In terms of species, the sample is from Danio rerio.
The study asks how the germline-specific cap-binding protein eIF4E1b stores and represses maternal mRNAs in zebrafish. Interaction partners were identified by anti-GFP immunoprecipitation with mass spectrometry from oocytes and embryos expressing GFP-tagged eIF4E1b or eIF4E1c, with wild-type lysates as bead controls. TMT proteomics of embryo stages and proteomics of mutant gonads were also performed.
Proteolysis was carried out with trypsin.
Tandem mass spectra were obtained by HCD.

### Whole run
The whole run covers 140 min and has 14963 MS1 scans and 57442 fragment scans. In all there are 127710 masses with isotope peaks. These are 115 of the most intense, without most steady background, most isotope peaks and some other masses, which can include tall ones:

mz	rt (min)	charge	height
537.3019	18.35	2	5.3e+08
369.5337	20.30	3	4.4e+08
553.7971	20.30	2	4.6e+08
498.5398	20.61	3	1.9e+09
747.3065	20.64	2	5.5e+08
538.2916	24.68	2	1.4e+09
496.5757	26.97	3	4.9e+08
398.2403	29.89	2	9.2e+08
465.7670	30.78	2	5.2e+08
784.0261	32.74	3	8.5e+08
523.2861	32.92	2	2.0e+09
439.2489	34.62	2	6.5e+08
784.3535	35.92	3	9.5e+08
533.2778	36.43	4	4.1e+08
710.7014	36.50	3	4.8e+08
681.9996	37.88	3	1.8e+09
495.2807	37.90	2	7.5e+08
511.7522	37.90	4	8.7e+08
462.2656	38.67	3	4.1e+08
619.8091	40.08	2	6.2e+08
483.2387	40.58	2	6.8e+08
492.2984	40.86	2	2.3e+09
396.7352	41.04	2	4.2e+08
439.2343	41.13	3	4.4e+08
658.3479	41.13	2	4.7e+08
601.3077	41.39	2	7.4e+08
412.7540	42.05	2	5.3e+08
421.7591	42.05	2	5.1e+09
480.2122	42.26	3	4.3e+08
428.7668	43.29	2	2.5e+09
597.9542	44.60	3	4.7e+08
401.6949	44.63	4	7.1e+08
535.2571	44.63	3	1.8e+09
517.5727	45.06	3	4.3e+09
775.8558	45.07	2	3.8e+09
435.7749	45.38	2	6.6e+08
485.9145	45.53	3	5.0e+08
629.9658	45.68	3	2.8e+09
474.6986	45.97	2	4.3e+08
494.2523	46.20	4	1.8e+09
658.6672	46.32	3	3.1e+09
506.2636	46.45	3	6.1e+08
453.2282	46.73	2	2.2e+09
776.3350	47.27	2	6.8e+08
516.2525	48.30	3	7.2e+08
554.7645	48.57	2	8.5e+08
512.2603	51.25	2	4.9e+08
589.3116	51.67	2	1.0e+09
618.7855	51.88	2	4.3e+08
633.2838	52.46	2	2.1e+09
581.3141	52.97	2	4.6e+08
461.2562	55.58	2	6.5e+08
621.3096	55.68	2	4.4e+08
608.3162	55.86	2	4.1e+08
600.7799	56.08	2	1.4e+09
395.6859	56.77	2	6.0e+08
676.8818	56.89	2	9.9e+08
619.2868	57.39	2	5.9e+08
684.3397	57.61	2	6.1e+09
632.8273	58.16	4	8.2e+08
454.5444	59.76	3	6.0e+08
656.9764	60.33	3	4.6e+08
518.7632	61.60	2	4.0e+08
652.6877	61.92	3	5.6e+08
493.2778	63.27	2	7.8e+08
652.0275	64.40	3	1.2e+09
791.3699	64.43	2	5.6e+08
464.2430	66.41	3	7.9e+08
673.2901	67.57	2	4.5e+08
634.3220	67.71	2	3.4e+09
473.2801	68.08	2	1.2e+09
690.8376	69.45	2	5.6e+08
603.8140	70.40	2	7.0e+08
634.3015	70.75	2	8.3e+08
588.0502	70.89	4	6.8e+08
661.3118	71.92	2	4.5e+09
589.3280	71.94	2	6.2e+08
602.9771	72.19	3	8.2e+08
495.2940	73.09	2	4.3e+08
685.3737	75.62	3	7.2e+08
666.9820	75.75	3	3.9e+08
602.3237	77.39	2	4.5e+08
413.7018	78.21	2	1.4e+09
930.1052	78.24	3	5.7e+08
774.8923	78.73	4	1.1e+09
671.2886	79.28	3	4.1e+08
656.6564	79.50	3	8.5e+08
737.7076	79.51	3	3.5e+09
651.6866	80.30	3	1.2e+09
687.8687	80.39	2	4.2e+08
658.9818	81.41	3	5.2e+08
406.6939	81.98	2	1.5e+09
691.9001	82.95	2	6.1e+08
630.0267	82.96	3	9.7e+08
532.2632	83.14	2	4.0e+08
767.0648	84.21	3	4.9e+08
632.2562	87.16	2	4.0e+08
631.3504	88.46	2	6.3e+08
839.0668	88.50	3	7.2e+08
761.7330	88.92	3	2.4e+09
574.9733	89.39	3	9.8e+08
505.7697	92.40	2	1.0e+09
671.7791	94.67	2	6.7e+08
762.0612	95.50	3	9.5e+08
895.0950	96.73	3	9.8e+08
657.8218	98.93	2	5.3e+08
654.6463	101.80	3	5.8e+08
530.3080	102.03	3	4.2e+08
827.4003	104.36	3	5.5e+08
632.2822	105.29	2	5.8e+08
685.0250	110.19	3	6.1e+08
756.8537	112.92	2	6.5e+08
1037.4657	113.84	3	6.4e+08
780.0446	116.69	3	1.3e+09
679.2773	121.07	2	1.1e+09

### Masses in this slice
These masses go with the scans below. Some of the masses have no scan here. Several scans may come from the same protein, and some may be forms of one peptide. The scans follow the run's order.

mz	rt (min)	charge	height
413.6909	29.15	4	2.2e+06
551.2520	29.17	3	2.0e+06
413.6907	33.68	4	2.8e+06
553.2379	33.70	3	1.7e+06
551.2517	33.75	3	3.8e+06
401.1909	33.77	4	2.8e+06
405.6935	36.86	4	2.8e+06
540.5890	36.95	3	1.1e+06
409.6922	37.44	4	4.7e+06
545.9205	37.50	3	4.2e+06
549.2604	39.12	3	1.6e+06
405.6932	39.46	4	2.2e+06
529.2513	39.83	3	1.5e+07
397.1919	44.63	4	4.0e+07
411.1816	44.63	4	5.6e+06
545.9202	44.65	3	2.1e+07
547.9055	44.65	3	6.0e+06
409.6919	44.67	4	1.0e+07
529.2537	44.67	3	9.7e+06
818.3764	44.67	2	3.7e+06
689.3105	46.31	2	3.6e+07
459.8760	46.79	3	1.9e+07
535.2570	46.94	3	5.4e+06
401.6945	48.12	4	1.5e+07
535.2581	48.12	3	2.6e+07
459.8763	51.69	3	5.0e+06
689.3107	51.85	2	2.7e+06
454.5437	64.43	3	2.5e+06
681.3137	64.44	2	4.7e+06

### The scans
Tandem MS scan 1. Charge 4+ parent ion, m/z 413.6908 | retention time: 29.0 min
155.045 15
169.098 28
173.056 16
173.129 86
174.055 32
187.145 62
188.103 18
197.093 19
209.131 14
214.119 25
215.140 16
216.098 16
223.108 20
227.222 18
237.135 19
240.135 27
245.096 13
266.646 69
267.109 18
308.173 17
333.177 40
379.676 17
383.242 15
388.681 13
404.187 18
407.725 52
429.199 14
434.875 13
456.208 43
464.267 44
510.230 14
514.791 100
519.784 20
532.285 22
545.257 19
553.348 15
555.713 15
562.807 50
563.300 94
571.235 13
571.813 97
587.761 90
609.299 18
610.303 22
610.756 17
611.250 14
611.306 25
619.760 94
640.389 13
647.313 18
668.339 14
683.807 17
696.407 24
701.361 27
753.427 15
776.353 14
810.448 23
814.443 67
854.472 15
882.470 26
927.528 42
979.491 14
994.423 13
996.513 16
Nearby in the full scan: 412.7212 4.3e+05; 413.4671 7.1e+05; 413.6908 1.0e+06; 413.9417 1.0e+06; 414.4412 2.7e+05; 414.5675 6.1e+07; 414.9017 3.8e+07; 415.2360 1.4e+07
Assigned peaks:
619.760  y9++
587.761  y9-CH4SO++
266.646  y4++
456.208  y10+++
532.285  y4
647.313  y5
683.807  y10++
379.676  y6-H2O++
610.756  y9-H2O++
173.056  b2
155.045  b2-H2O
776.353  y6
209.131  y3++
611.250  y9-NH3++
388.681  y6++
571.235  y8++
994.423  y7
Top hit: DGIKPM[+15.9949]W[+31.9898]EDDRNK - probable, 90%

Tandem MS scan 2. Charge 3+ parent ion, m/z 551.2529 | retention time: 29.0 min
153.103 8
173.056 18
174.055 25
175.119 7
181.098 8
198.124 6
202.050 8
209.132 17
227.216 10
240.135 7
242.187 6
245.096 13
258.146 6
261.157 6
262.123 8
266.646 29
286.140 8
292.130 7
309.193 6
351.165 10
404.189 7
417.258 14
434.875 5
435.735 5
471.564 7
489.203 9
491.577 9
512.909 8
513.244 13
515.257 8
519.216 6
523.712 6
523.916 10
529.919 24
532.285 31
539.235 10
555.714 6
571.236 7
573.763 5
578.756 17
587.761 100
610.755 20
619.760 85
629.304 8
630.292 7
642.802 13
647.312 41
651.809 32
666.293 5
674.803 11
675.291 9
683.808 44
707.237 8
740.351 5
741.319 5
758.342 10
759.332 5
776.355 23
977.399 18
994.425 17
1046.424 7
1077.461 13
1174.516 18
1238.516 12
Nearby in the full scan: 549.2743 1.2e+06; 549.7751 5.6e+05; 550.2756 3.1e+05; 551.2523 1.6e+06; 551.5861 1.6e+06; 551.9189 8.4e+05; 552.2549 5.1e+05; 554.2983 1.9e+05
The same neutral mass as scan 1, at another charge and at about the same time. The peaks in common include that scan's y4, y4++, y5, y6, y7, y8++, y9++ and y10++.
Assigned peaks:
587.761  y9-CH4SO++
619.760  y9++
683.808  y10++
647.312  y5
651.809  y10-CH4SO++
532.285  y4
266.646  y4++
529.919  p-CH4SO+++
776.355  y6
610.755  y9-H2O++
173.056  b2
977.399  y7-NH3
1174.516  y9-CH4SO
994.425  y7
209.132  y3++
417.258  y3
245.096  internal PM[+15.9949]
1077.461  y8-CH4SO
513.244  y12+++ iso1
1238.516  y9
674.803  y10-H2O++
758.342  y6-H2O
539.235  y8-CH4SO++
675.291  y10-NH3++
489.203  y7-NH3++
515.257  y4-NH3
707.237  internal PM[+15.9949]W[+31.9898]ED
512.909  y12+++
286.140  b3
629.304  y5-H2O
630.292  y5-NH3
571.236  y8++
258.146  a3
261.157  y2
242.187  internal IK
759.332  y6-NH3
740.351  y11++
Top hit: DGIKPM[+15.9949]W[+31.9898]EDDRNK - probable, 90%

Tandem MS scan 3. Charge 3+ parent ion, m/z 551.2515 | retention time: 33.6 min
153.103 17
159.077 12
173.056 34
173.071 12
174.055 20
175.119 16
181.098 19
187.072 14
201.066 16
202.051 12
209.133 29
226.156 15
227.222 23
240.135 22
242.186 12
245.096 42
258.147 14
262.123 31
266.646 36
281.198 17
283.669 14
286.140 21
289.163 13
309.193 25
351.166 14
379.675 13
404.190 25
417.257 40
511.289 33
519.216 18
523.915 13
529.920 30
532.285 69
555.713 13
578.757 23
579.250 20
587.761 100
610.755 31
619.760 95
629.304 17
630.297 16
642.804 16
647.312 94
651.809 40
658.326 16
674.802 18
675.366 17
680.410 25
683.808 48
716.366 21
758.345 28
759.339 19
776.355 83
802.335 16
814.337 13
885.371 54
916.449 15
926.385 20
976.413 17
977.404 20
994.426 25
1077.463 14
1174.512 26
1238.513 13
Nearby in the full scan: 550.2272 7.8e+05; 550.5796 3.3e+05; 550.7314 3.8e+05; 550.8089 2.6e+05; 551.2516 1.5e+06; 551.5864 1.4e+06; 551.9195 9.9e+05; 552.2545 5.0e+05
Same neutral mass as scan 1, at another charge, but 5 min later. The peaks in common include that scan's y3++, y4, y4++, y5, y6, y7, y9++ and y10++.
Assigned peaks:
587.761  y9-CH4SO++
619.760  y9++
647.312  y5
776.355  y6
532.285  y4
683.808  y10++
245.096  internal PM[+15.9949]
651.809  y10-CH4SO++
417.257  y3
266.646  y4++
173.056  b2
511.289  b5
610.755  y9-H2O++
529.920  p-CH4SO+++
209.133  y3++
758.345  y6-H2O
1174.512  y9-CH4SO
994.426  y7
286.140  b3
977.404  y7-NH3
674.802  y10-H2O++
629.304  y5-H2O
976.413  y7-H2O
658.326  b6
226.156  internal KP
258.147  a3
1077.463  y8-CH4SO
1238.513  y9
379.675  y6-H2O++
242.186  internal IK
Top hit: DGIKPM[+15.9949]W[+31.9898]EDDRNK - probable, 85%; alternatively DGIKP[+15.9949]MW[+31.9898]EDDRNK - outside chance, 5%
Localization is not certain.

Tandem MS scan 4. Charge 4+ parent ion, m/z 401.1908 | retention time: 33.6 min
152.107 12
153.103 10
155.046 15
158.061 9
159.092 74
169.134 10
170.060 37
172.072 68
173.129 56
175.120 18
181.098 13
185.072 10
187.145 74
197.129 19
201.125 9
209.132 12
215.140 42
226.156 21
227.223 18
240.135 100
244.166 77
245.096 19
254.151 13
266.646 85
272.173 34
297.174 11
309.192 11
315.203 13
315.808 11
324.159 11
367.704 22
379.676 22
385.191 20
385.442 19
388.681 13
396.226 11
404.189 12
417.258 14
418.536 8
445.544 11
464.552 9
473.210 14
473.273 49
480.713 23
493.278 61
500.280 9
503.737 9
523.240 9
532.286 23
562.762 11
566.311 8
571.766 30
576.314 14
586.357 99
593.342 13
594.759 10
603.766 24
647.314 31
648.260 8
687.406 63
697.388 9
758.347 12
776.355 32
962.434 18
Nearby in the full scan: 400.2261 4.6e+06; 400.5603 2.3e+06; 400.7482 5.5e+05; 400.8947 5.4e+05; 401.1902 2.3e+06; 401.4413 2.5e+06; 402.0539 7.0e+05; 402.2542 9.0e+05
Compared with scan 3, the neutral mass is about 50.00 Da lighter. Shared peaks include scan 3's y3, y3++, y4, y4++, y5 and y6.
Assigned peaks:
240.135  a3
266.646  y4++
159.092  imm(W)
493.278  b5
776.355  y6
647.314  y5
571.766  y9-CH4SO++
603.766  y9++
532.286  y4
379.676  y6-H2O++
385.191  p-CH4SO++++
385.442  p-CH4SO++++ iso1
962.434  y7
155.046  b2
576.314  b6-CH4SO
473.210  y7-NH3++
417.258  y3
388.681  y6++
209.132  y3++
758.347  y6-H2O
445.544  y10+++
324.159  y5++
396.226  b4
594.759  y9-H2O++
Top hit: D[-18.0106]GIKPM[+15.9949]WEDDRNK - favoured, 75%; alternatively D[-18.0106]GIKP[+15.9949]MWEDDRNK - outside chance, 10%
Localization is not certain.

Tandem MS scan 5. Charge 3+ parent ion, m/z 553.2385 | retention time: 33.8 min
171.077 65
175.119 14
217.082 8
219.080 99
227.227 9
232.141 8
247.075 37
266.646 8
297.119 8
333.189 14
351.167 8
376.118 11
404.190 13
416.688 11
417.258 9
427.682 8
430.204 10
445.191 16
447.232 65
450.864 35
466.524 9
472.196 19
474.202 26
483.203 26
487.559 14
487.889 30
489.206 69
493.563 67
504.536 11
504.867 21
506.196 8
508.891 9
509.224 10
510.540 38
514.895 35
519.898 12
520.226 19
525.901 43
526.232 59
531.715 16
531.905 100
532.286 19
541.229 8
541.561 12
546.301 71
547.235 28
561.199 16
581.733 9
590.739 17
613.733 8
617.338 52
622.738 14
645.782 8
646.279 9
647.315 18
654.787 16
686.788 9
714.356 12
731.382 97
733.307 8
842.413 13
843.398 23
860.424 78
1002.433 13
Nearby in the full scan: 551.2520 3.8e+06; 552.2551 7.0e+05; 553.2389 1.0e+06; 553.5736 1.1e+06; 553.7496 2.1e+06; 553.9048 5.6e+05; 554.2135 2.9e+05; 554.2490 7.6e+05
Assigned peaks:
531.905  p-CH4SO+++
514.895  y12+++
547.235  p-H2O+++
532.286  y4
647.315  y5
590.739  y9-CH4SO++
654.787  y10-CH4SO++
622.738  y9++
417.258  y3
686.788  y10++
266.646  y4++
506.196  b8++
613.733  y9-H2O++
Top hit: DGIKPM[+15.9949]WEDDRNK with a calcium ion in place of two protons (+37.947 Da) (unlocalised) - uncertain, 40%

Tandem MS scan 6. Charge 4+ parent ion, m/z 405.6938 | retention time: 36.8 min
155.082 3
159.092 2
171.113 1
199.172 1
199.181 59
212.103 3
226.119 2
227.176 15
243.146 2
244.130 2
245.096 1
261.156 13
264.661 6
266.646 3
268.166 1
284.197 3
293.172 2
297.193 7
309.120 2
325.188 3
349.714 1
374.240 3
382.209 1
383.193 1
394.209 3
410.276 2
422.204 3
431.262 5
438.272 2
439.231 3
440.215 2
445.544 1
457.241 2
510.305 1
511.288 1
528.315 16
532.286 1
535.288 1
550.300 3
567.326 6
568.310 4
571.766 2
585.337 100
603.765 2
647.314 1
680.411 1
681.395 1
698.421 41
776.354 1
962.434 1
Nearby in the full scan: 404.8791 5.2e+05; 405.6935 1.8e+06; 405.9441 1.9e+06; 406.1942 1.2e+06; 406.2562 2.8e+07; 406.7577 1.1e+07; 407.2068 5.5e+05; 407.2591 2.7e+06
Compared with scan 3, the neutral mass is about 31.99 Da lighter. The peaks in common include scan 3's b5, y4, y4++, y5 and y6. Moved by the same mass, divided by the ion's charge: that scan's y7 to 962.434, y9++ to 603.765.
Assigned peaks:
261.156  y2
266.646  y4++
603.765  y9++
571.766  y9-CH4SO++
159.092  imm(W)
244.130  y2-NH3
243.146  y2-H2O
962.434  y7
511.288  b5
647.314  y5
532.286  y4
445.544  y10+++
776.354  y6
Top hit: DGIKPM[+15.9949]WEDDRNK - probable, 90%
Looks chimeric with: ILGPGLNK, 2+, precursor 406.26. Ions: b2 227.176, b3 284.197, y3 374.240, y4 431.262, b5 438.272, y5 528.315, y6 585.337, y7 698.421

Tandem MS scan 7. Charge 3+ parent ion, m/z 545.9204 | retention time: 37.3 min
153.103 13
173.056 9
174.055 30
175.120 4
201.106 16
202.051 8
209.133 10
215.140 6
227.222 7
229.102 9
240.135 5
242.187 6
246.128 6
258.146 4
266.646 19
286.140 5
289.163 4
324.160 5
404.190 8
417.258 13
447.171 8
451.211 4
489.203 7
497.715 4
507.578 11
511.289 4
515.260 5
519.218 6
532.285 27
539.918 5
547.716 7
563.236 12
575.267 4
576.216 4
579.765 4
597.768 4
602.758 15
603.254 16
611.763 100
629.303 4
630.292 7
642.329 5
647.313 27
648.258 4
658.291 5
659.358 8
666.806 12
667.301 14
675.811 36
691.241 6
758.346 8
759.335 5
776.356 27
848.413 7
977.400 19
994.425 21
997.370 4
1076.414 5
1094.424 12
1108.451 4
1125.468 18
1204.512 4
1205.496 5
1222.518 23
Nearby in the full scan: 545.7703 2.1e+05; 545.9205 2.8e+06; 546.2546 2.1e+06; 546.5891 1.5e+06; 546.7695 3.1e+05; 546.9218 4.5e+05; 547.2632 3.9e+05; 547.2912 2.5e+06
Compared with scan 3, this peptide measures about 15.99 Da lighter. The peaks in common include scan 3's b5, y3, y3++, y4, y4++, y5, y6 and y7. Moved by the same mass, divided by the ion's charge: that scan's b6 to 642.329, y9 to 1222.518, y9++ to 611.763, y10++ to 675.811.
Assigned peaks:
611.763  y9++
675.811  y10++
776.356  y6
532.285  y4
647.313  y5
1222.518  y9
994.425  y7
266.646  y4++
977.400  y7-NH3
1125.468  y8
201.106  internal PM-CO
603.254  y9-NH3++
602.758  y9-H2O++
667.301  y10-NH3++
417.258  y3
563.236  y8++
666.806  y10-H2O++
507.578  y12+++
209.133  y3++
173.056  b2
229.102  internal PM
758.346  y6-H2O
447.171  internal PMW[+31.9898]
489.203  y7-NH3++
630.292  y5-NH3
691.241  internal PMW[+31.9898]ED
242.187  internal IK
286.140  b3
539.918  p-H2O+++
759.335  y6-NH3
642.329  b6
1205.496  y9-NH3
515.260  y4-NH3
324.160  y5++
511.289  b5
575.267  internal KPMW[+31.9898]
1204.512  y9-H2O
629.303  y5-H2O
258.146  a3
576.216  internal PMW[+31.9898]E
497.715  y7++
Top hit: DGIKPMW[+31.9898]EDDRNK - probable, 90%

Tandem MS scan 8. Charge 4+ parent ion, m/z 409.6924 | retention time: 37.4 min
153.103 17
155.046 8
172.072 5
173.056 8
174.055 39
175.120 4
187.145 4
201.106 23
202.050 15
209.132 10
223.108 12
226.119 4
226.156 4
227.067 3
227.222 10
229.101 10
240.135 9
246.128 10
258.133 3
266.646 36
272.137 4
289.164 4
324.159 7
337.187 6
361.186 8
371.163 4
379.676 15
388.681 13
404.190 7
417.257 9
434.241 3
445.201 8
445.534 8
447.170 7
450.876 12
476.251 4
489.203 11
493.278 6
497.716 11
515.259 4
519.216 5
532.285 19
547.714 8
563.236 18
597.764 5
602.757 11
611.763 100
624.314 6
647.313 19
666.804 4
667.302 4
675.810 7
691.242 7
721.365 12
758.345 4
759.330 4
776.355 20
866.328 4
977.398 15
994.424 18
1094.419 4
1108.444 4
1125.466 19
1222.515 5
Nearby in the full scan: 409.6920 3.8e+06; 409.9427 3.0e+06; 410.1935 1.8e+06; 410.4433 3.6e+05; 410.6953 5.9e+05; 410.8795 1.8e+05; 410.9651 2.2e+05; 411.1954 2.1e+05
Same neutral mass as scan 7, at another charge and at about the same time. Recurring here: scan 7's y6, y7, y7++, y8, y8++, y9, y9++ and y10++.
Assigned peaks:
611.763  y9++
266.646  y4++
201.106  internal PM-CO
776.355  y6
1125.466  y8
532.285  y4
647.313  y5
994.424  y7
563.236  y8++
379.676  y6-H2O++
977.398  y7-NH3
388.681  y6++
450.876  y10+++
497.716  y7++
602.757  y9-H2O++
489.203  y7-NH3++
229.101  internal PM
209.132  y3++
417.257  y3
173.056  b2
155.046  b2-H2O
691.242  internal PMW[+31.9898]ED
447.170  internal PMW[+31.9898]
324.159  y5++
675.810  y10++
493.278  b5-H2O
624.314  b6-H2O
1222.515  y9
515.259  y4-NH3
667.302  y10-NH3++
758.345  y6-H2O
759.330  y6-NH3
226.156  internal KP
666.804  y10-H2O++
272.137  internal DR
1108.444  y8-NH3
258.133  y4-NH3++
Top hit: DGIKPMW[+31.9898]EDDRNK - probable, 90%

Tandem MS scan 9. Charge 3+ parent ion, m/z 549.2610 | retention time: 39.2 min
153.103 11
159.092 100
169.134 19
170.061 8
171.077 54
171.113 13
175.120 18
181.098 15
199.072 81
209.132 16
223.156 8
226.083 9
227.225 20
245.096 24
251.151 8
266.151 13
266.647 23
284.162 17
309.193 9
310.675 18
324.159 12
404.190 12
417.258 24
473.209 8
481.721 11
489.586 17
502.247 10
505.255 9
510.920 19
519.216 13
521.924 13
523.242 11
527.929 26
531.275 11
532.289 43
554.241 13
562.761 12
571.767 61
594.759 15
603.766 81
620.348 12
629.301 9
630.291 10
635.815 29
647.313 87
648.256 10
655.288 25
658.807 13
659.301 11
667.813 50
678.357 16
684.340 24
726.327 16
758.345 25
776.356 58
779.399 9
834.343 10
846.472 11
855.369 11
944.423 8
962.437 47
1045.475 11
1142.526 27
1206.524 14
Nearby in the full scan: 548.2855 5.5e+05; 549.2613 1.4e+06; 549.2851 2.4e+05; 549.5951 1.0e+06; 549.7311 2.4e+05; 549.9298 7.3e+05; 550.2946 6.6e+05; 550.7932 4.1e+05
Compared with scan 6, the neutral mass is about 26.02 Da heavier. Recurring here: that scan's y4, y4++, y5, y6, y7 and y9++.
Assigned peaks:
159.092  imm(W)
647.313  y5
603.766  y9++
199.072  b2
571.767  y9-CH4SO++
776.356  y6
171.077  a2
667.813  y10++
962.437  y7
532.289  y4
635.815  y10-CH4SO++
1142.526  y9-CH4SO
527.929  p-CH4SO+++
758.345  y6-H2O
417.258  y3
245.096  internal PM[+15.9949]
684.340  b6
266.647  y4++
284.162  a3
209.132  y3++
594.759  y9-H2O++
1206.524  y9
171.113  internal GI
658.807  y10-H2O++
324.159  y5++
1045.475  y8-CH4SO
659.301  y10-NH3++
481.721  y7++
502.247  y12+++
630.291  y5-NH3
629.301  y5-H2O
473.209  y7-NH3++
944.423  y7-H2O
Top hit: [+26.0157]-DGIKPM[+15.9949]WEDDRNK - favoured, 80%; alternatively [+26.0157]-DGIKP[+15.9949]MWEDDRNK - outside chance, 5%
Localization is not certain.

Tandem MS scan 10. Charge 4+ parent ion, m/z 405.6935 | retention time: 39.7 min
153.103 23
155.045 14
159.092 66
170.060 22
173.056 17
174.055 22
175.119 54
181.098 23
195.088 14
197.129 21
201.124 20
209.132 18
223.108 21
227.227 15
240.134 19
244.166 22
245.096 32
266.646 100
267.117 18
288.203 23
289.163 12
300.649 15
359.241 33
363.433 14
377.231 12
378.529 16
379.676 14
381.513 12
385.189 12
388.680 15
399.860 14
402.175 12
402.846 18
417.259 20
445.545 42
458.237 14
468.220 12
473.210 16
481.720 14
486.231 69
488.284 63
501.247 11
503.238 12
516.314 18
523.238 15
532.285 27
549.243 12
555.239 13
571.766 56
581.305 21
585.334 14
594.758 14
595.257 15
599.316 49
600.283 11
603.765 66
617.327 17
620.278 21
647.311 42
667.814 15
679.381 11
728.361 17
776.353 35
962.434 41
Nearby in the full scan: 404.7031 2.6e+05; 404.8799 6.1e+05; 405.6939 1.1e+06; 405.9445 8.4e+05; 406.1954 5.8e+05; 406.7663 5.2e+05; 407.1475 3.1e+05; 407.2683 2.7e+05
The same precursor as scan 6, but 3 min later. Shared peaks include scan 6's y4, y4++, y5, y6, y7, y9++ and y10+++.
Assigned peaks:
266.646  y4++
603.765  y9++
159.092  imm(W)
571.766  y9-CH4SO++
647.311  y5
445.545  y10+++
962.434  y7
776.353  y6
532.285  y4
417.259  y3
402.846  y9+++
209.132  y3++
173.056  b2
473.210  y7-NH3++
595.257  y9-NH3++
523.238  y8-CH4SO++
667.814  y10++
388.680  y6++
155.045  b2-H2O
379.676  y6-H2O++
481.720  y7++
594.758  y9-H2O++
555.239  y8++
Top hit: DGIKPM[+15.9949]WEDDRNK - secure, 99%

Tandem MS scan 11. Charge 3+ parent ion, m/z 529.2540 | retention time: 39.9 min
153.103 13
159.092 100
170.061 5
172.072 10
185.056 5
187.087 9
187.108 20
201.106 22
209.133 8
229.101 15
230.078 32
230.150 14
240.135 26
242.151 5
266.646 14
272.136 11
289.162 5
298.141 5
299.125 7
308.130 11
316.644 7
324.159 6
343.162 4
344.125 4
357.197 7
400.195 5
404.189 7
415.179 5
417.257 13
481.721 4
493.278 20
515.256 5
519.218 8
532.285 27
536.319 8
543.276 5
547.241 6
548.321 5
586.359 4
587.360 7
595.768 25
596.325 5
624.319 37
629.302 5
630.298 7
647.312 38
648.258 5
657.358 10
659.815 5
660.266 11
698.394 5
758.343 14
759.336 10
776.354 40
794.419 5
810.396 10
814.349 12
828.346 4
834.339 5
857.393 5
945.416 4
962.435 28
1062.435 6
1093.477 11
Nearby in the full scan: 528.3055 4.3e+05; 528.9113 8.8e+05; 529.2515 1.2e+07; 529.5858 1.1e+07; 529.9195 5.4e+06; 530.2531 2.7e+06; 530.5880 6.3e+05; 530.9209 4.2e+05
Against scan 10, the neutral mass is about 34.00 Da lighter. The peaks in common include scan 10's y3, y3++, y4, y4++, y5, y6, y7 and y7++.
Assigned peaks:
159.092  imm(W)
776.354  y6
647.312  y5
624.319  b6
962.435  y7
532.285  y4
240.135  a3
595.768  y9++
201.106  internal PM-CO
493.278  b5
229.101  internal PM
758.343  y6-H2O
266.646  y4++
417.257  y3
1093.477  y8
272.136  internal DR
810.396  b7
209.133  y3++
357.197  internal KPM
547.241  y8++
324.159  y5++
659.815  y10++
415.179  internal PMW
515.256  y4-NH3
596.325  a6
543.276  internal KPMW
629.302  y5-H2O
945.416  y7-NH3
481.721  y7++
Top hit: D[-18.0106]GIKPMWEDDRNK - probable, 85%

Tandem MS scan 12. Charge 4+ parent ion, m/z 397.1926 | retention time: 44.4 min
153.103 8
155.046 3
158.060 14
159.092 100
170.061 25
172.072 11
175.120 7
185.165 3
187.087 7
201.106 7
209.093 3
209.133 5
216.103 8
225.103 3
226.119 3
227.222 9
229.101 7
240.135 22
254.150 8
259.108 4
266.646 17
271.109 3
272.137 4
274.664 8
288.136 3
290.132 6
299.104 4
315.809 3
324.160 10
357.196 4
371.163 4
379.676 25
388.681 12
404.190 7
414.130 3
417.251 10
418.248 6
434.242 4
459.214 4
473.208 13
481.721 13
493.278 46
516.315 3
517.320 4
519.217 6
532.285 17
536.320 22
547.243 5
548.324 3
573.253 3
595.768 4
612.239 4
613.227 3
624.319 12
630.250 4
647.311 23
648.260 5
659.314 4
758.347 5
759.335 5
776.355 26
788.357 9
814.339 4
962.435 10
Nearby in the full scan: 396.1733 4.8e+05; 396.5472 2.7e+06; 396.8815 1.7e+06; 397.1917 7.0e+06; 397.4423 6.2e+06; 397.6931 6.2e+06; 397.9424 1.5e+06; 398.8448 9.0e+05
The same neutral mass as scan 11, at another charge, but 4 min later. Recurring here: scan 11's y4++, y5, y5++, y6, y7, y7++, y8++ and y9++.
Assigned peaks:
159.092  imm(W)
493.278  b5
776.355  y6
379.676  y6-H2O++
647.311  y5
240.135  a3
266.646  y4++
532.285  y4
481.721  y7++
473.208  y7-NH3++
388.681  y6++
624.319  b6
962.435  y7
324.160  y5++
201.106  internal PM-CO
229.101  internal PM
758.347  y6-H2O
209.133  y3++
759.335  y6-NH3
547.243  y8++
357.196  internal KPM
595.768  y9++
272.137  internal DR
155.046  b2
Top hit: D[-18.0106]GIKPMWEDDRNK - probable, 85%

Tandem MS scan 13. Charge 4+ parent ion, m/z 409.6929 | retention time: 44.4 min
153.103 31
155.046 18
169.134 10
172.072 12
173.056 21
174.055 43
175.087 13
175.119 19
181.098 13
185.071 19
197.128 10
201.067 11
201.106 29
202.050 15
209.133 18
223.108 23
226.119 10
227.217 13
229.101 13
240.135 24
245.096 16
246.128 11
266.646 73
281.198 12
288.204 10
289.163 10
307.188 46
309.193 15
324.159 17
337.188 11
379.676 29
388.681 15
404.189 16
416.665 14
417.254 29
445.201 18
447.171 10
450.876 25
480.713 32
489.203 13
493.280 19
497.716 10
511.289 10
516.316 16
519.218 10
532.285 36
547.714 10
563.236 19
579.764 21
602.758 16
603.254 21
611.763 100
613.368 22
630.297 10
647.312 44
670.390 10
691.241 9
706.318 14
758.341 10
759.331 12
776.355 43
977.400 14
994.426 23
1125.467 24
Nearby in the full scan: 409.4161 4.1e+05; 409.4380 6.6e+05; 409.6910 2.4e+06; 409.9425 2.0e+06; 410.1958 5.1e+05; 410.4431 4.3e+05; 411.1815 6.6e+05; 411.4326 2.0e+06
The same precursor as scan 8, but 7 min later. Recurring here: that scan's y6, y6++, y7, y7++, y8, y8++, y9++ and y10+++.
Assigned peaks:
611.763  y9++
266.646  y4++
647.312  y5
776.355  y6
532.285  y4
417.254  y3
379.676  y6-H2O++
201.106  internal PM-CO
450.876  y10+++
1125.467  y8
994.426  y7
173.056  b2
603.254  y9-NH3++
563.236  y8++
493.280  b5-H2O
209.133  y3++
155.046  b2-H2O
324.159  y5++
602.758  y9-H2O++
388.681  y6++
977.400  y7-NH3
229.101  internal PM
489.203  y7-NH3++
759.331  y6-NH3
497.716  y7++
758.341  y6-H2O
447.171  internal PMW[+31.9898]
511.289  b5
691.241  internal PMW[+31.9898]ED
Top hit: DGIKPMW[+31.9898]EDDRNK - probable, 90%

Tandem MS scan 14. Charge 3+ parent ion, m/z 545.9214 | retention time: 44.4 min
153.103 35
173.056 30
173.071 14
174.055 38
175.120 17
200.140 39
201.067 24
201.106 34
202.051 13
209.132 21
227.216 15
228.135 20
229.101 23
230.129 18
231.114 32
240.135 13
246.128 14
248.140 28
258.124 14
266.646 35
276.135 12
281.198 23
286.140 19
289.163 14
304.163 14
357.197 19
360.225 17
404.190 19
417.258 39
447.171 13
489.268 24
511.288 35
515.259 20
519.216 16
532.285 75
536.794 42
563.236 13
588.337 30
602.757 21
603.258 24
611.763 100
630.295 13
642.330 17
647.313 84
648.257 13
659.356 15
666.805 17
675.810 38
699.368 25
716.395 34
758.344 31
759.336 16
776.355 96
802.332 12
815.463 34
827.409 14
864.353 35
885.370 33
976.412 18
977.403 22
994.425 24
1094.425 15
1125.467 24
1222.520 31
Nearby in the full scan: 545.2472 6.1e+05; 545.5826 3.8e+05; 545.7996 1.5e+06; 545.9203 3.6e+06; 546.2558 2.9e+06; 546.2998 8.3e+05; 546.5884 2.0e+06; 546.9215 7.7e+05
The same neutral mass as scan 13, in a different charge state and at about the same time. Recurring here: scan 13's y4, y4++, y5, y6, y7, y8, y8++ and y9++.
Assigned peaks:
611.763  y9++
776.355  y6
647.313  y5
532.285  y4
417.258  y3
675.810  y10++
511.288  b5
266.646  y4++
201.106  internal PM-CO
1222.520  y9
758.344  y6-H2O
173.056  b2
1125.467  y8
994.425  y7
603.258  y9-H2O++ iso1
229.101  internal PM
977.403  y7-NH3
209.132  y3++
602.757  y9-H2O++
515.259  y4-NH3
357.197  internal KPM
286.140  b3
976.412  y7-H2O
642.330  b6
666.805  y10-H2O++
759.336  y6-NH3
447.171  internal PMW[+31.9898]
563.236  y8++
Top hit: DGIKPMW[+31.9898]EDDRNK - probable, 90%

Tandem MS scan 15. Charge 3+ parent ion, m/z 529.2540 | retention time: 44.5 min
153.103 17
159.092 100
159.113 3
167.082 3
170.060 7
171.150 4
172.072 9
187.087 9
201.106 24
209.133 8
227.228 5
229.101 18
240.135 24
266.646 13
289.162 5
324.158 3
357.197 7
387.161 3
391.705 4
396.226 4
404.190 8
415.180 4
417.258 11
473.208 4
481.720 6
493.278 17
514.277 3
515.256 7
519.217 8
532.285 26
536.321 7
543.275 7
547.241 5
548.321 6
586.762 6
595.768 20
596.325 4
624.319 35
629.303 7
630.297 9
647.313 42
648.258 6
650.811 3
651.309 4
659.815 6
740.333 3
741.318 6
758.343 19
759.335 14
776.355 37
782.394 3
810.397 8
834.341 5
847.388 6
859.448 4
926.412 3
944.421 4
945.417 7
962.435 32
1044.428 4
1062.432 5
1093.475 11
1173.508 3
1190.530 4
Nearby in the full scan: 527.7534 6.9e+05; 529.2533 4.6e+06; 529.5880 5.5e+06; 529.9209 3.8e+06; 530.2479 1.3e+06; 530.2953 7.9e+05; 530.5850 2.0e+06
Same precursor as scan 11, but 5 min later. The peaks in common include scan 11's y5++, y6, y7, y7++, y8, y8++, y9++ and y10++.
Assigned peaks:
159.092  imm(W)
647.313  y5
776.355  y6
624.319  b6
962.435  y7
532.285  y4
201.106  internal PM-CO
240.135  a3
595.768  y9++
758.343  y6-H2O
229.101  internal PM
493.278  b5
759.335  y6-NH3
266.646  y4++
417.258  y3
1093.475  y8
810.397  b7
209.133  y3++
945.417  y7-NH3
515.256  y4-NH3
357.197  internal KPM
629.303  y5-H2O
543.275  internal KPMW
659.815  y10++
586.762  y9-H2O++
481.720  y7++
547.241  y8++
415.180  internal PMW
1190.530  y9
596.325  a6
651.309  y10-NH3++
944.421  y7-H2O
396.226  b4
473.208  y7-NH3++
324.158  y5++
1173.508  y9-NH3
650.811  y10-H2O++
514.277  y4-H2O
387.161  internal DDR
Top hit: D[-18.0106]GIKPMWEDDRNK - probable, 85%

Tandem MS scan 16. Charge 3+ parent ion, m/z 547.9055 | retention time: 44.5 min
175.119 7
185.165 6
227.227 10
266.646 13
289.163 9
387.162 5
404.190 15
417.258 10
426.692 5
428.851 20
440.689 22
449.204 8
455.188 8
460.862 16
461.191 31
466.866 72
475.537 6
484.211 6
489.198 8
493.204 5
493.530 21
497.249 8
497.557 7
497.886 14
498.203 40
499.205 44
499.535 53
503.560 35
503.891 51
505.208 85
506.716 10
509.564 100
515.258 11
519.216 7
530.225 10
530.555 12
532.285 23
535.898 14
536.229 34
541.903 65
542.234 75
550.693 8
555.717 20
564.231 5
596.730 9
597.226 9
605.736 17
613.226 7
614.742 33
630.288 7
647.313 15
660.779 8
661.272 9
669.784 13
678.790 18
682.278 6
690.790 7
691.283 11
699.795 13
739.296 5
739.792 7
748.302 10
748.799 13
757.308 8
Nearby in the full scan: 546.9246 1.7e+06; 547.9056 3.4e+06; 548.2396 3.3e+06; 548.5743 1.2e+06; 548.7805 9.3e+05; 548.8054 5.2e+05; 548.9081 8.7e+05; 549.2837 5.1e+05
Relative to scan 13, this peptide measures about 5.95 Da heavier. Recurring here: that scan's y3, y4, y4++ and y5. Moved by the same mass, divided by the ion's charge: scan 13's y9++ to 614.742.
Assigned peaks:
509.564  y12+++
542.234  p-NH3+++
541.903  p-H2O+++
498.203  b8++
614.742  y9++
532.285  y4
555.717  b9++
678.790  y10++
605.736  y9-H2O++
647.313  y5
669.784  y10-H2O++
748.799  b12++ iso1
266.646  y4++
691.283  b11++
515.258  y4-NH3
748.302  b12++
417.258  y3
489.198  b8-H2O++
739.792  b12-NH3++
630.288  y5-NH3
613.226  b10++
682.278  b11-H2O++
387.162  internal DDR
739.296  b12-H2O++
Top hit: DGIKPMWEDDRNK and a calcium ion in place of two protons (+37.947 Da), position not fixed by the fragments - probable, 90%

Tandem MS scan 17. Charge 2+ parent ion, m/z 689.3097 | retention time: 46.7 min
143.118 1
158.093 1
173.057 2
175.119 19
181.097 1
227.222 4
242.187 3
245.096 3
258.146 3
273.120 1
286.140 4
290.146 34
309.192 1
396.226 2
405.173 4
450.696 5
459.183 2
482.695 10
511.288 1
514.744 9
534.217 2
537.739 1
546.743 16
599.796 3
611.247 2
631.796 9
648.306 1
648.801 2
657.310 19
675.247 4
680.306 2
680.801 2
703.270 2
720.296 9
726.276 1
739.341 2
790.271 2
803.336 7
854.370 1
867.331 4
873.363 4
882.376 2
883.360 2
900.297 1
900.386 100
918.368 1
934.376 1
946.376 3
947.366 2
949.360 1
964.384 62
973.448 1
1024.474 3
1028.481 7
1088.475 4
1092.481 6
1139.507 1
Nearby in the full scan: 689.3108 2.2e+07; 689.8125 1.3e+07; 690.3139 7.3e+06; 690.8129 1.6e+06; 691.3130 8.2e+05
Compared with scan 10, the neutral mass is about 242.14 Da lighter. Recurring here: that scan's b2. Shifted by that mass: that scan's y3 to 175.119 (y1 here), y4 to 290.146 (y2 here), y5 to 405.173 (y3 here), y6 to 534.217 (y4 here), y7 to 720.296 (y5 here).
Assigned peaks:
900.386  y7-CH4SO
964.384  y7
290.146  y2
175.119  y1
657.310  p-CH4SO++
546.743  y8++
482.695  y7++
514.744  y8-CH4SO++
631.796  y10++
720.296  y5
803.336  y6-CH4SO
1028.481  y8-CH4SO
1092.481  y8
450.696  y7-CH4SO++
675.247  internal PM[+15.9949]WED
867.331  y6
286.140  b3
405.173  y3
1088.475  b9
599.796  y10-CH4SO++
1024.474  b9-CH4SO
242.187  internal IK
946.376  y7-H2O
245.096  internal PM[+15.9949]
258.146  a3
534.217  y4
680.801  p-NH3++
790.271  internal PM[+15.9949]WEDD
703.270  y5-NH3
396.226  b4-H2O
947.366  y7-NH3
680.306  p-H2O++
173.057  b2
973.448  b8
511.288  b5
158.093  y1-NH3
273.120  y2-NH3
537.739  y8-H2O++
1139.507  b10-CH4SO
Top hit: DGIKPM[+15.9949]WEDDR - secure, 99%

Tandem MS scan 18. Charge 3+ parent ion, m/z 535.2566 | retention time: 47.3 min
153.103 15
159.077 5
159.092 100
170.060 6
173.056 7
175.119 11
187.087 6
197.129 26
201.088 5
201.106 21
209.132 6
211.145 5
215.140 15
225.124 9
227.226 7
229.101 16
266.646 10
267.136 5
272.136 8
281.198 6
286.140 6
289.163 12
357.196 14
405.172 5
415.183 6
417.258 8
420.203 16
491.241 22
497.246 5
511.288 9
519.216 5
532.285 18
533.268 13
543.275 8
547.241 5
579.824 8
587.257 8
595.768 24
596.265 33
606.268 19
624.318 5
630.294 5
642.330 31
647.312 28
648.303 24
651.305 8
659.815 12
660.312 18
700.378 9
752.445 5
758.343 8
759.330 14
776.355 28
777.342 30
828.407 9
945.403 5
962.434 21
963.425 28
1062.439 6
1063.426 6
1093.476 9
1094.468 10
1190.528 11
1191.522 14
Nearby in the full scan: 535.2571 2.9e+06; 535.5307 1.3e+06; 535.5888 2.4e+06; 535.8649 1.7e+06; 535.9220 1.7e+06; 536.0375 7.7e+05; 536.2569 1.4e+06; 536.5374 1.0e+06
Relative to scan 10, the neutral mass is about 16.00 Da lighter. Shared peaks include scan 10's b2, y3, y3++, y4, y4++, y5, y6 and y7. Shifted by that mass, divided by the ion's charge: scan 10's y8++ to 547.241, y9++ to 595.768, y10++ to 659.815.
Assigned peaks:
159.092  imm(W)
596.265  y9++ iso1
642.330  b6
776.355  y6
647.312  y5
595.768  y9++
962.434  y7
201.106  internal PM-CO
660.312  y10++ iso1
532.285  y4
229.101  internal PM
357.196  internal KPM
1191.522  y9 iso1
759.330  y6-NH3
659.815  y10++
1190.528  y9
266.646  y4++
511.288  b5
1093.476  y8
828.407  b7
651.305  y10-NH3++
272.136  internal DR
543.275  internal KPMW
758.343  y6-H2O
417.258  y3
587.257  y9-NH3++
173.056  b2
209.132  y3++
415.183  internal PMW
286.140  b3
945.403  y7-NH3
547.241  y8++
624.318  b6-H2O
Top hit: DGIKPMWEDDRNK - secure, 99%

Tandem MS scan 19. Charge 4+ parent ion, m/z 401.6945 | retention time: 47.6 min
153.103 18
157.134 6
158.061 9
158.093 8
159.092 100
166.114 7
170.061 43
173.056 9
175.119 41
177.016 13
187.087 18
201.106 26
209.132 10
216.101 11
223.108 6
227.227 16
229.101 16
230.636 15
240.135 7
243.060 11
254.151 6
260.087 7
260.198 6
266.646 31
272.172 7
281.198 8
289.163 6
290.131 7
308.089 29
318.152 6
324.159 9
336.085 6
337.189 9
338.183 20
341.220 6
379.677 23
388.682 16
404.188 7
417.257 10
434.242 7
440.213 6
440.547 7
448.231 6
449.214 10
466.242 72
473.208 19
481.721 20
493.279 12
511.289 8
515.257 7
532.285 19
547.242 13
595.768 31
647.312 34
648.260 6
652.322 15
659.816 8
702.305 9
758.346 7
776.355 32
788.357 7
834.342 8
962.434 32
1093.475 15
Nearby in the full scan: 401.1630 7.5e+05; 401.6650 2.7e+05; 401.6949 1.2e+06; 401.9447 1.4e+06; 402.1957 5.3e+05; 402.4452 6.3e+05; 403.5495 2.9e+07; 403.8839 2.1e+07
Same neutral mass as scan 18, at another charge and at about the same time. Recurring here: that scan's y4++, y5, y6, y7, y8, y8++, y9++ and y10++.
Assigned peaks:
159.092  imm(W)
647.312  y5
962.434  y7
776.355  y6
266.646  y4++
595.768  y9++
201.106  internal PM-CO
379.677  y6-H2O++
481.721  y7++
473.208  y7-NH3++
532.285  y4
229.101  internal PM
388.682  y6++
1093.475  y8
547.242  y8++
493.279  b5-H2O
209.132  y3++
417.257  y3
324.159  y5++
173.056  b2
511.289  b5
659.816  y10++
758.346  y6-H2O
440.547  y10+++ iso1
515.257  y4-NH3
440.213  y10+++
Top hit: DGIKPMWEDDRNK - secure, 99%

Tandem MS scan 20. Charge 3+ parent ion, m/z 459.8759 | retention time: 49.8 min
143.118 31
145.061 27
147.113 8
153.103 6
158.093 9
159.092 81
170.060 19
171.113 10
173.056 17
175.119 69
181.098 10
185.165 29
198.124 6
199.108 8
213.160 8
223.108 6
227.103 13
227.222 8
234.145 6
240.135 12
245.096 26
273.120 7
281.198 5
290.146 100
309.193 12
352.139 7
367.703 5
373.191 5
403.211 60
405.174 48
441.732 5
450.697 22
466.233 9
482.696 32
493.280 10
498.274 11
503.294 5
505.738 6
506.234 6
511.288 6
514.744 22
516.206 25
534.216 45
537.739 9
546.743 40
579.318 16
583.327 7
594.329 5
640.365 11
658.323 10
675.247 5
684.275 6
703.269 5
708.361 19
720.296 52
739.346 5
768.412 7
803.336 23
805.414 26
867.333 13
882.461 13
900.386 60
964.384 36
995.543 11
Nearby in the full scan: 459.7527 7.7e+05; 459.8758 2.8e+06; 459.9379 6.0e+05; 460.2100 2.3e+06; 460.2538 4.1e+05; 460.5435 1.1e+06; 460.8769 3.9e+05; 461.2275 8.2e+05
The same neutral mass as scan 17, in a different charge state, but 3 min later. Shared peaks include that scan's y2, y3, y4, y5, y6, y7, y7++ and y8++.
Assigned peaks:
290.146  y2
159.092  imm(W)
175.119  y1
900.386  y7-CH4SO
720.296  y5
405.174  y3
534.216  y4
546.743  y8++
964.384  y7
482.696  y7++
143.118  internal GI-CO
145.061  a2
245.096  internal PM[+15.9949]
516.206  y4-H2O
803.336  y6-CH4SO
450.697  y7-CH4SO++
514.744  y8-CH4SO++
173.056  b2
867.333  y6
171.113  internal GI
658.323  b6
493.280  b5-H2O
537.739  y8-H2O++
158.093  y1-NH3
199.108  b4-NH3++
352.139  y5-NH3++
273.120  y2-NH3
511.288  b5
675.247  internal PM[+15.9949]WED
703.269  y5-NH3
373.191  internal KPM[+15.9949]
594.329  b6-CH4SO
Top hit: DGIKPM[+15.9949]WEDDR - secure, 99%
Looks chimeric with: IPEITMSK, 2+, precursor 459.75. Ions: y1 147.113, y2 234.145, y4 466.233, y5 579.318, y6 708.361, y7 805.414

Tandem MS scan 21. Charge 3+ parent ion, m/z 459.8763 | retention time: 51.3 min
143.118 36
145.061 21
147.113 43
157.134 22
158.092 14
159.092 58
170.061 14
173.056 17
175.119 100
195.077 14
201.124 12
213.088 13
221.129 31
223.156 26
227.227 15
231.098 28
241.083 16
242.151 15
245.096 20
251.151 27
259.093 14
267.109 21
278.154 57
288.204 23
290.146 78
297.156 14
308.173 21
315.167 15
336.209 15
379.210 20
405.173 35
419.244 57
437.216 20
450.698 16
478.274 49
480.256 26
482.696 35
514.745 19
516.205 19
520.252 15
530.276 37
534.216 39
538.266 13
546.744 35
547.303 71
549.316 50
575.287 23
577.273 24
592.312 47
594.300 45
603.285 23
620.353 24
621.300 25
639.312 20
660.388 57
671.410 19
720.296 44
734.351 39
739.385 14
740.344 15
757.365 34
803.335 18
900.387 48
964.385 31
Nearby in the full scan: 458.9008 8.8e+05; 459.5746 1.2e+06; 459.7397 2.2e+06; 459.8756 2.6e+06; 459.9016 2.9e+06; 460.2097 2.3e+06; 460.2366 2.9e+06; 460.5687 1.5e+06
Same precursor as scan 20, but 2 min later. Recurring here: that scan's y1, y2, y3, y4, y5, y7, y7++ and y8++.
Assigned peaks:
175.119  y1
290.146  y2
159.092  imm(W)
900.387  y7-CH4SO
720.296  y5
534.216  y4
405.173  y3
546.744  y8++
482.696  y7++
964.385  y7
603.285  y9++
145.061  a2
516.205  y4-H2O
514.745  y8-CH4SO++
803.335  y6-CH4SO
173.056  b2
450.698  y7-CH4SO++
158.092  y1-NH3
Top hit: DGIKPM[+15.9949]WEDDR - secure, 99%

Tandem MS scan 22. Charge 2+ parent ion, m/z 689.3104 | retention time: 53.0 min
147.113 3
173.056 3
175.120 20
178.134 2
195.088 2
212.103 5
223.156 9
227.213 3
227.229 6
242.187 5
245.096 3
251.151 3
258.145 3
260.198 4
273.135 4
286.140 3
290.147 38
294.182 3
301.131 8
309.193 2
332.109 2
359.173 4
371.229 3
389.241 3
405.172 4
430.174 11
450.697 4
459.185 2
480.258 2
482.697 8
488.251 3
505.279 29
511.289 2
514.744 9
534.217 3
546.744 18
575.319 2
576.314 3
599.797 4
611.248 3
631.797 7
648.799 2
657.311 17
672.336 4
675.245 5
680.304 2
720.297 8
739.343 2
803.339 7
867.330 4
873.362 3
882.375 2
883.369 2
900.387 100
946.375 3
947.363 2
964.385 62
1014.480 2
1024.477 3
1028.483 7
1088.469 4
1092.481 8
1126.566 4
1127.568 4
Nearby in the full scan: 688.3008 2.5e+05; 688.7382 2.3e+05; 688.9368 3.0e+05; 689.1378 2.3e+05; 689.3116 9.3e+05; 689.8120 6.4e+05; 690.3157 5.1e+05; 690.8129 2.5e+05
The same neutral mass as scan 20, in a different charge state, but 3 min later. Recurring here: that scan's y2, y3, y4, y5, y6, y7, y7++ and y8++.
Assigned peaks:
900.387  y7-CH4SO
964.385  y7
290.147  y2
175.120  y1
546.744  y8++
657.311  p-CH4SO++
514.744  y8-CH4SO++
482.697  y7++
720.297  y5
1092.481  y8
1028.483  y8-CH4SO
631.797  y10++
803.339  y6-CH4SO
675.245  internal PM[+15.9949]WED
867.330  y6
405.172  y3
1088.469  b9
599.797  y10-CH4SO++
450.697  y7-CH4SO++
286.140  b3
946.375  y7-H2O
1024.477  b9-CH4SO
534.217  y4
258.145  a3
173.056  b2
680.304  p-H2O++
511.289  b5
947.363  y7-NH3
Top hit: DGIKPM[+15.9949]WEDDR - secure, 99%

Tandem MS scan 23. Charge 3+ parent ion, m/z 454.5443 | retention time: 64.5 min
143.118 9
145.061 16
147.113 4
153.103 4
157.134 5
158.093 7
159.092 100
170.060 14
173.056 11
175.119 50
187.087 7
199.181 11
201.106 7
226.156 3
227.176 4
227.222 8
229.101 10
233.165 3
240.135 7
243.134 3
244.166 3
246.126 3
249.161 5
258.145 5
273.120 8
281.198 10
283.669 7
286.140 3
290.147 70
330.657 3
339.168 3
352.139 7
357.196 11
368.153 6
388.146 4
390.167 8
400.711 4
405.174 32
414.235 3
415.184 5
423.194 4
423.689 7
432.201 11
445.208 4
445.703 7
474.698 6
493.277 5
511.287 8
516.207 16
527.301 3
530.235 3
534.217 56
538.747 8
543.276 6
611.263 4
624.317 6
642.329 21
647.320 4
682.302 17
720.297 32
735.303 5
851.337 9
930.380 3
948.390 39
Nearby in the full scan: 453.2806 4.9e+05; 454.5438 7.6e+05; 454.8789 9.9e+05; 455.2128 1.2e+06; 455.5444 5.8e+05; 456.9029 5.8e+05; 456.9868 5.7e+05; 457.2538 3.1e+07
Against scan 17, the neutral mass is about 15.99 Da lighter. The peaks in common include that scan's b2, b3, b5, y1, y2, y3, y4 and y5. Moved by the same mass, divided by the ion's charge: that scan's y6 to 851.337, y7 to 948.390, y7++ to 474.698, y8++ to 538.747.
Assigned peaks:
159.092  imm(W)
290.147  y2
534.217  y4
175.119  y1
948.390  y7
405.174  y3
720.297  y5
642.329  b6
516.207  y4-H2O
145.061  a2
173.056  b2
357.196  internal KPM
229.101  internal PM
851.337  y6
511.287  b5
538.747  y8++
273.120  y2-NH3
158.093  y1-NH3
352.139  y5-NH3++
201.106  internal PM-CO
543.276  internal KPMW
624.317  b6-H2O
474.698  y7++
493.277  b5-H2O
415.184  internal PMW
258.145  a3
388.146  y3-NH3
226.156  internal KP
286.140  b3
414.235  b4
930.380  y7-H2O
530.235  y8-NH3++
Top hit: DGIKPMWEDDR - secure, 99%

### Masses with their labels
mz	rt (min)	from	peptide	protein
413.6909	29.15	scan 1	DGIKPM[+15.9949]W[+31.9898]EDDRNK	eif4e1c
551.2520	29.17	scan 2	DGIKPM[+15.9949]W[+31.9898]EDDRNK	eif4e1c
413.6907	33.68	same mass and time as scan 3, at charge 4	DGIKPM[+15.9949]W[+31.9898]EDDRNK (site uncertain)	eif4e1c
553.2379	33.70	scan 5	DGIKPM[+15.9949]WEDDRNK with a calcium ion in place of two protons (+37.947 Da) (unlocalised) (only a guess)	eif4e1c, if the peptide is right
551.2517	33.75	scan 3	DGIKPM[+15.9949]W[+31.9898]EDDRNK (site uncertain)	eif4e1c
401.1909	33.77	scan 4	D[-18.0106]GIKPM[+15.9949]WEDDRNK (site uncertain)	eif4e1c
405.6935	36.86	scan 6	DGIKPM[+15.9949]WEDDRNK	eif4e1c
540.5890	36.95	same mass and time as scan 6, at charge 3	DGIKPM[+15.9949]WEDDRNK	eif4e1c
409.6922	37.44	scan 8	DGIKPMW[+31.9898]EDDRNK	eif4e1c
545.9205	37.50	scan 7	DGIKPMW[+31.9898]EDDRNK	eif4e1c
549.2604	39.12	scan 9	[+26.0157]-DGIKPM[+15.9949]WEDDRNK (site uncertain)	eif4e1c
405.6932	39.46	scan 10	DGIKPM[+15.9949]WEDDRNK	eif4e1c
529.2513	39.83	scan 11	D[-18.0106]GIKPMWEDDRNK	eif4e1c
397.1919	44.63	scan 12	D[-18.0106]GIKPMWEDDRNK	eif4e1c
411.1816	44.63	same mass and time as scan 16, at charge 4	DGIKPMWEDDRNK, carrying a calcium ion in place of two protons (+37.947 Da) at an undetermined site	eif4e1c
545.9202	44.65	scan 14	DGIKPMW[+31.9898]EDDRNK	eif4e1c
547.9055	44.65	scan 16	DGIKPMWEDDRNK with a calcium ion in place of two protons (+37.947 Da); the site is not settled	eif4e1c
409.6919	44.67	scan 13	DGIKPMW[+31.9898]EDDRNK	eif4e1c
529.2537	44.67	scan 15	D[-18.0106]GIKPMWEDDRNK	eif4e1c
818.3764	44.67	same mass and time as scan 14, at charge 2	DGIKPMW[+31.9898]EDDRNK	eif4e1c
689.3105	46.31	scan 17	DGIKPM[+15.9949]WEDDR	eif4e1c
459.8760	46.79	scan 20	DGIKPM[+15.9949]WEDDR	eif4e1c
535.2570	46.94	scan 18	DGIKPMWEDDRNK	eif4e1c
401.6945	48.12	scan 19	DGIKPMWEDDRNK	eif4e1c
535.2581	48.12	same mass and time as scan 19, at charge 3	DGIKPMWEDDRNK	eif4e1c
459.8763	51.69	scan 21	DGIKPM[+15.9949]WEDDR	eif4e1c
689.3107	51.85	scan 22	DGIKPM[+15.9949]WEDDR	eif4e1c
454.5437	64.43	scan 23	DGIKPMWEDDR	eif4e1c
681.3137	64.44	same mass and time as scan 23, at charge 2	DGIKPMWEDDR	eif4e1c

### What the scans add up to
- Scans 1, 2, 3, 4, 6, 7, 8, 9, 10, 11, 12, 13, 14, 15, 16, 17, 18, 19, 20, 21, 22 and 23: 2 peptides of Eukaryotic translation initiation factor 4E family member 1c isoform X1 (eif4e1c, A0AC58H109). These scans cover residues 109-121 of its 264 residues. Scan 5 may belong here too.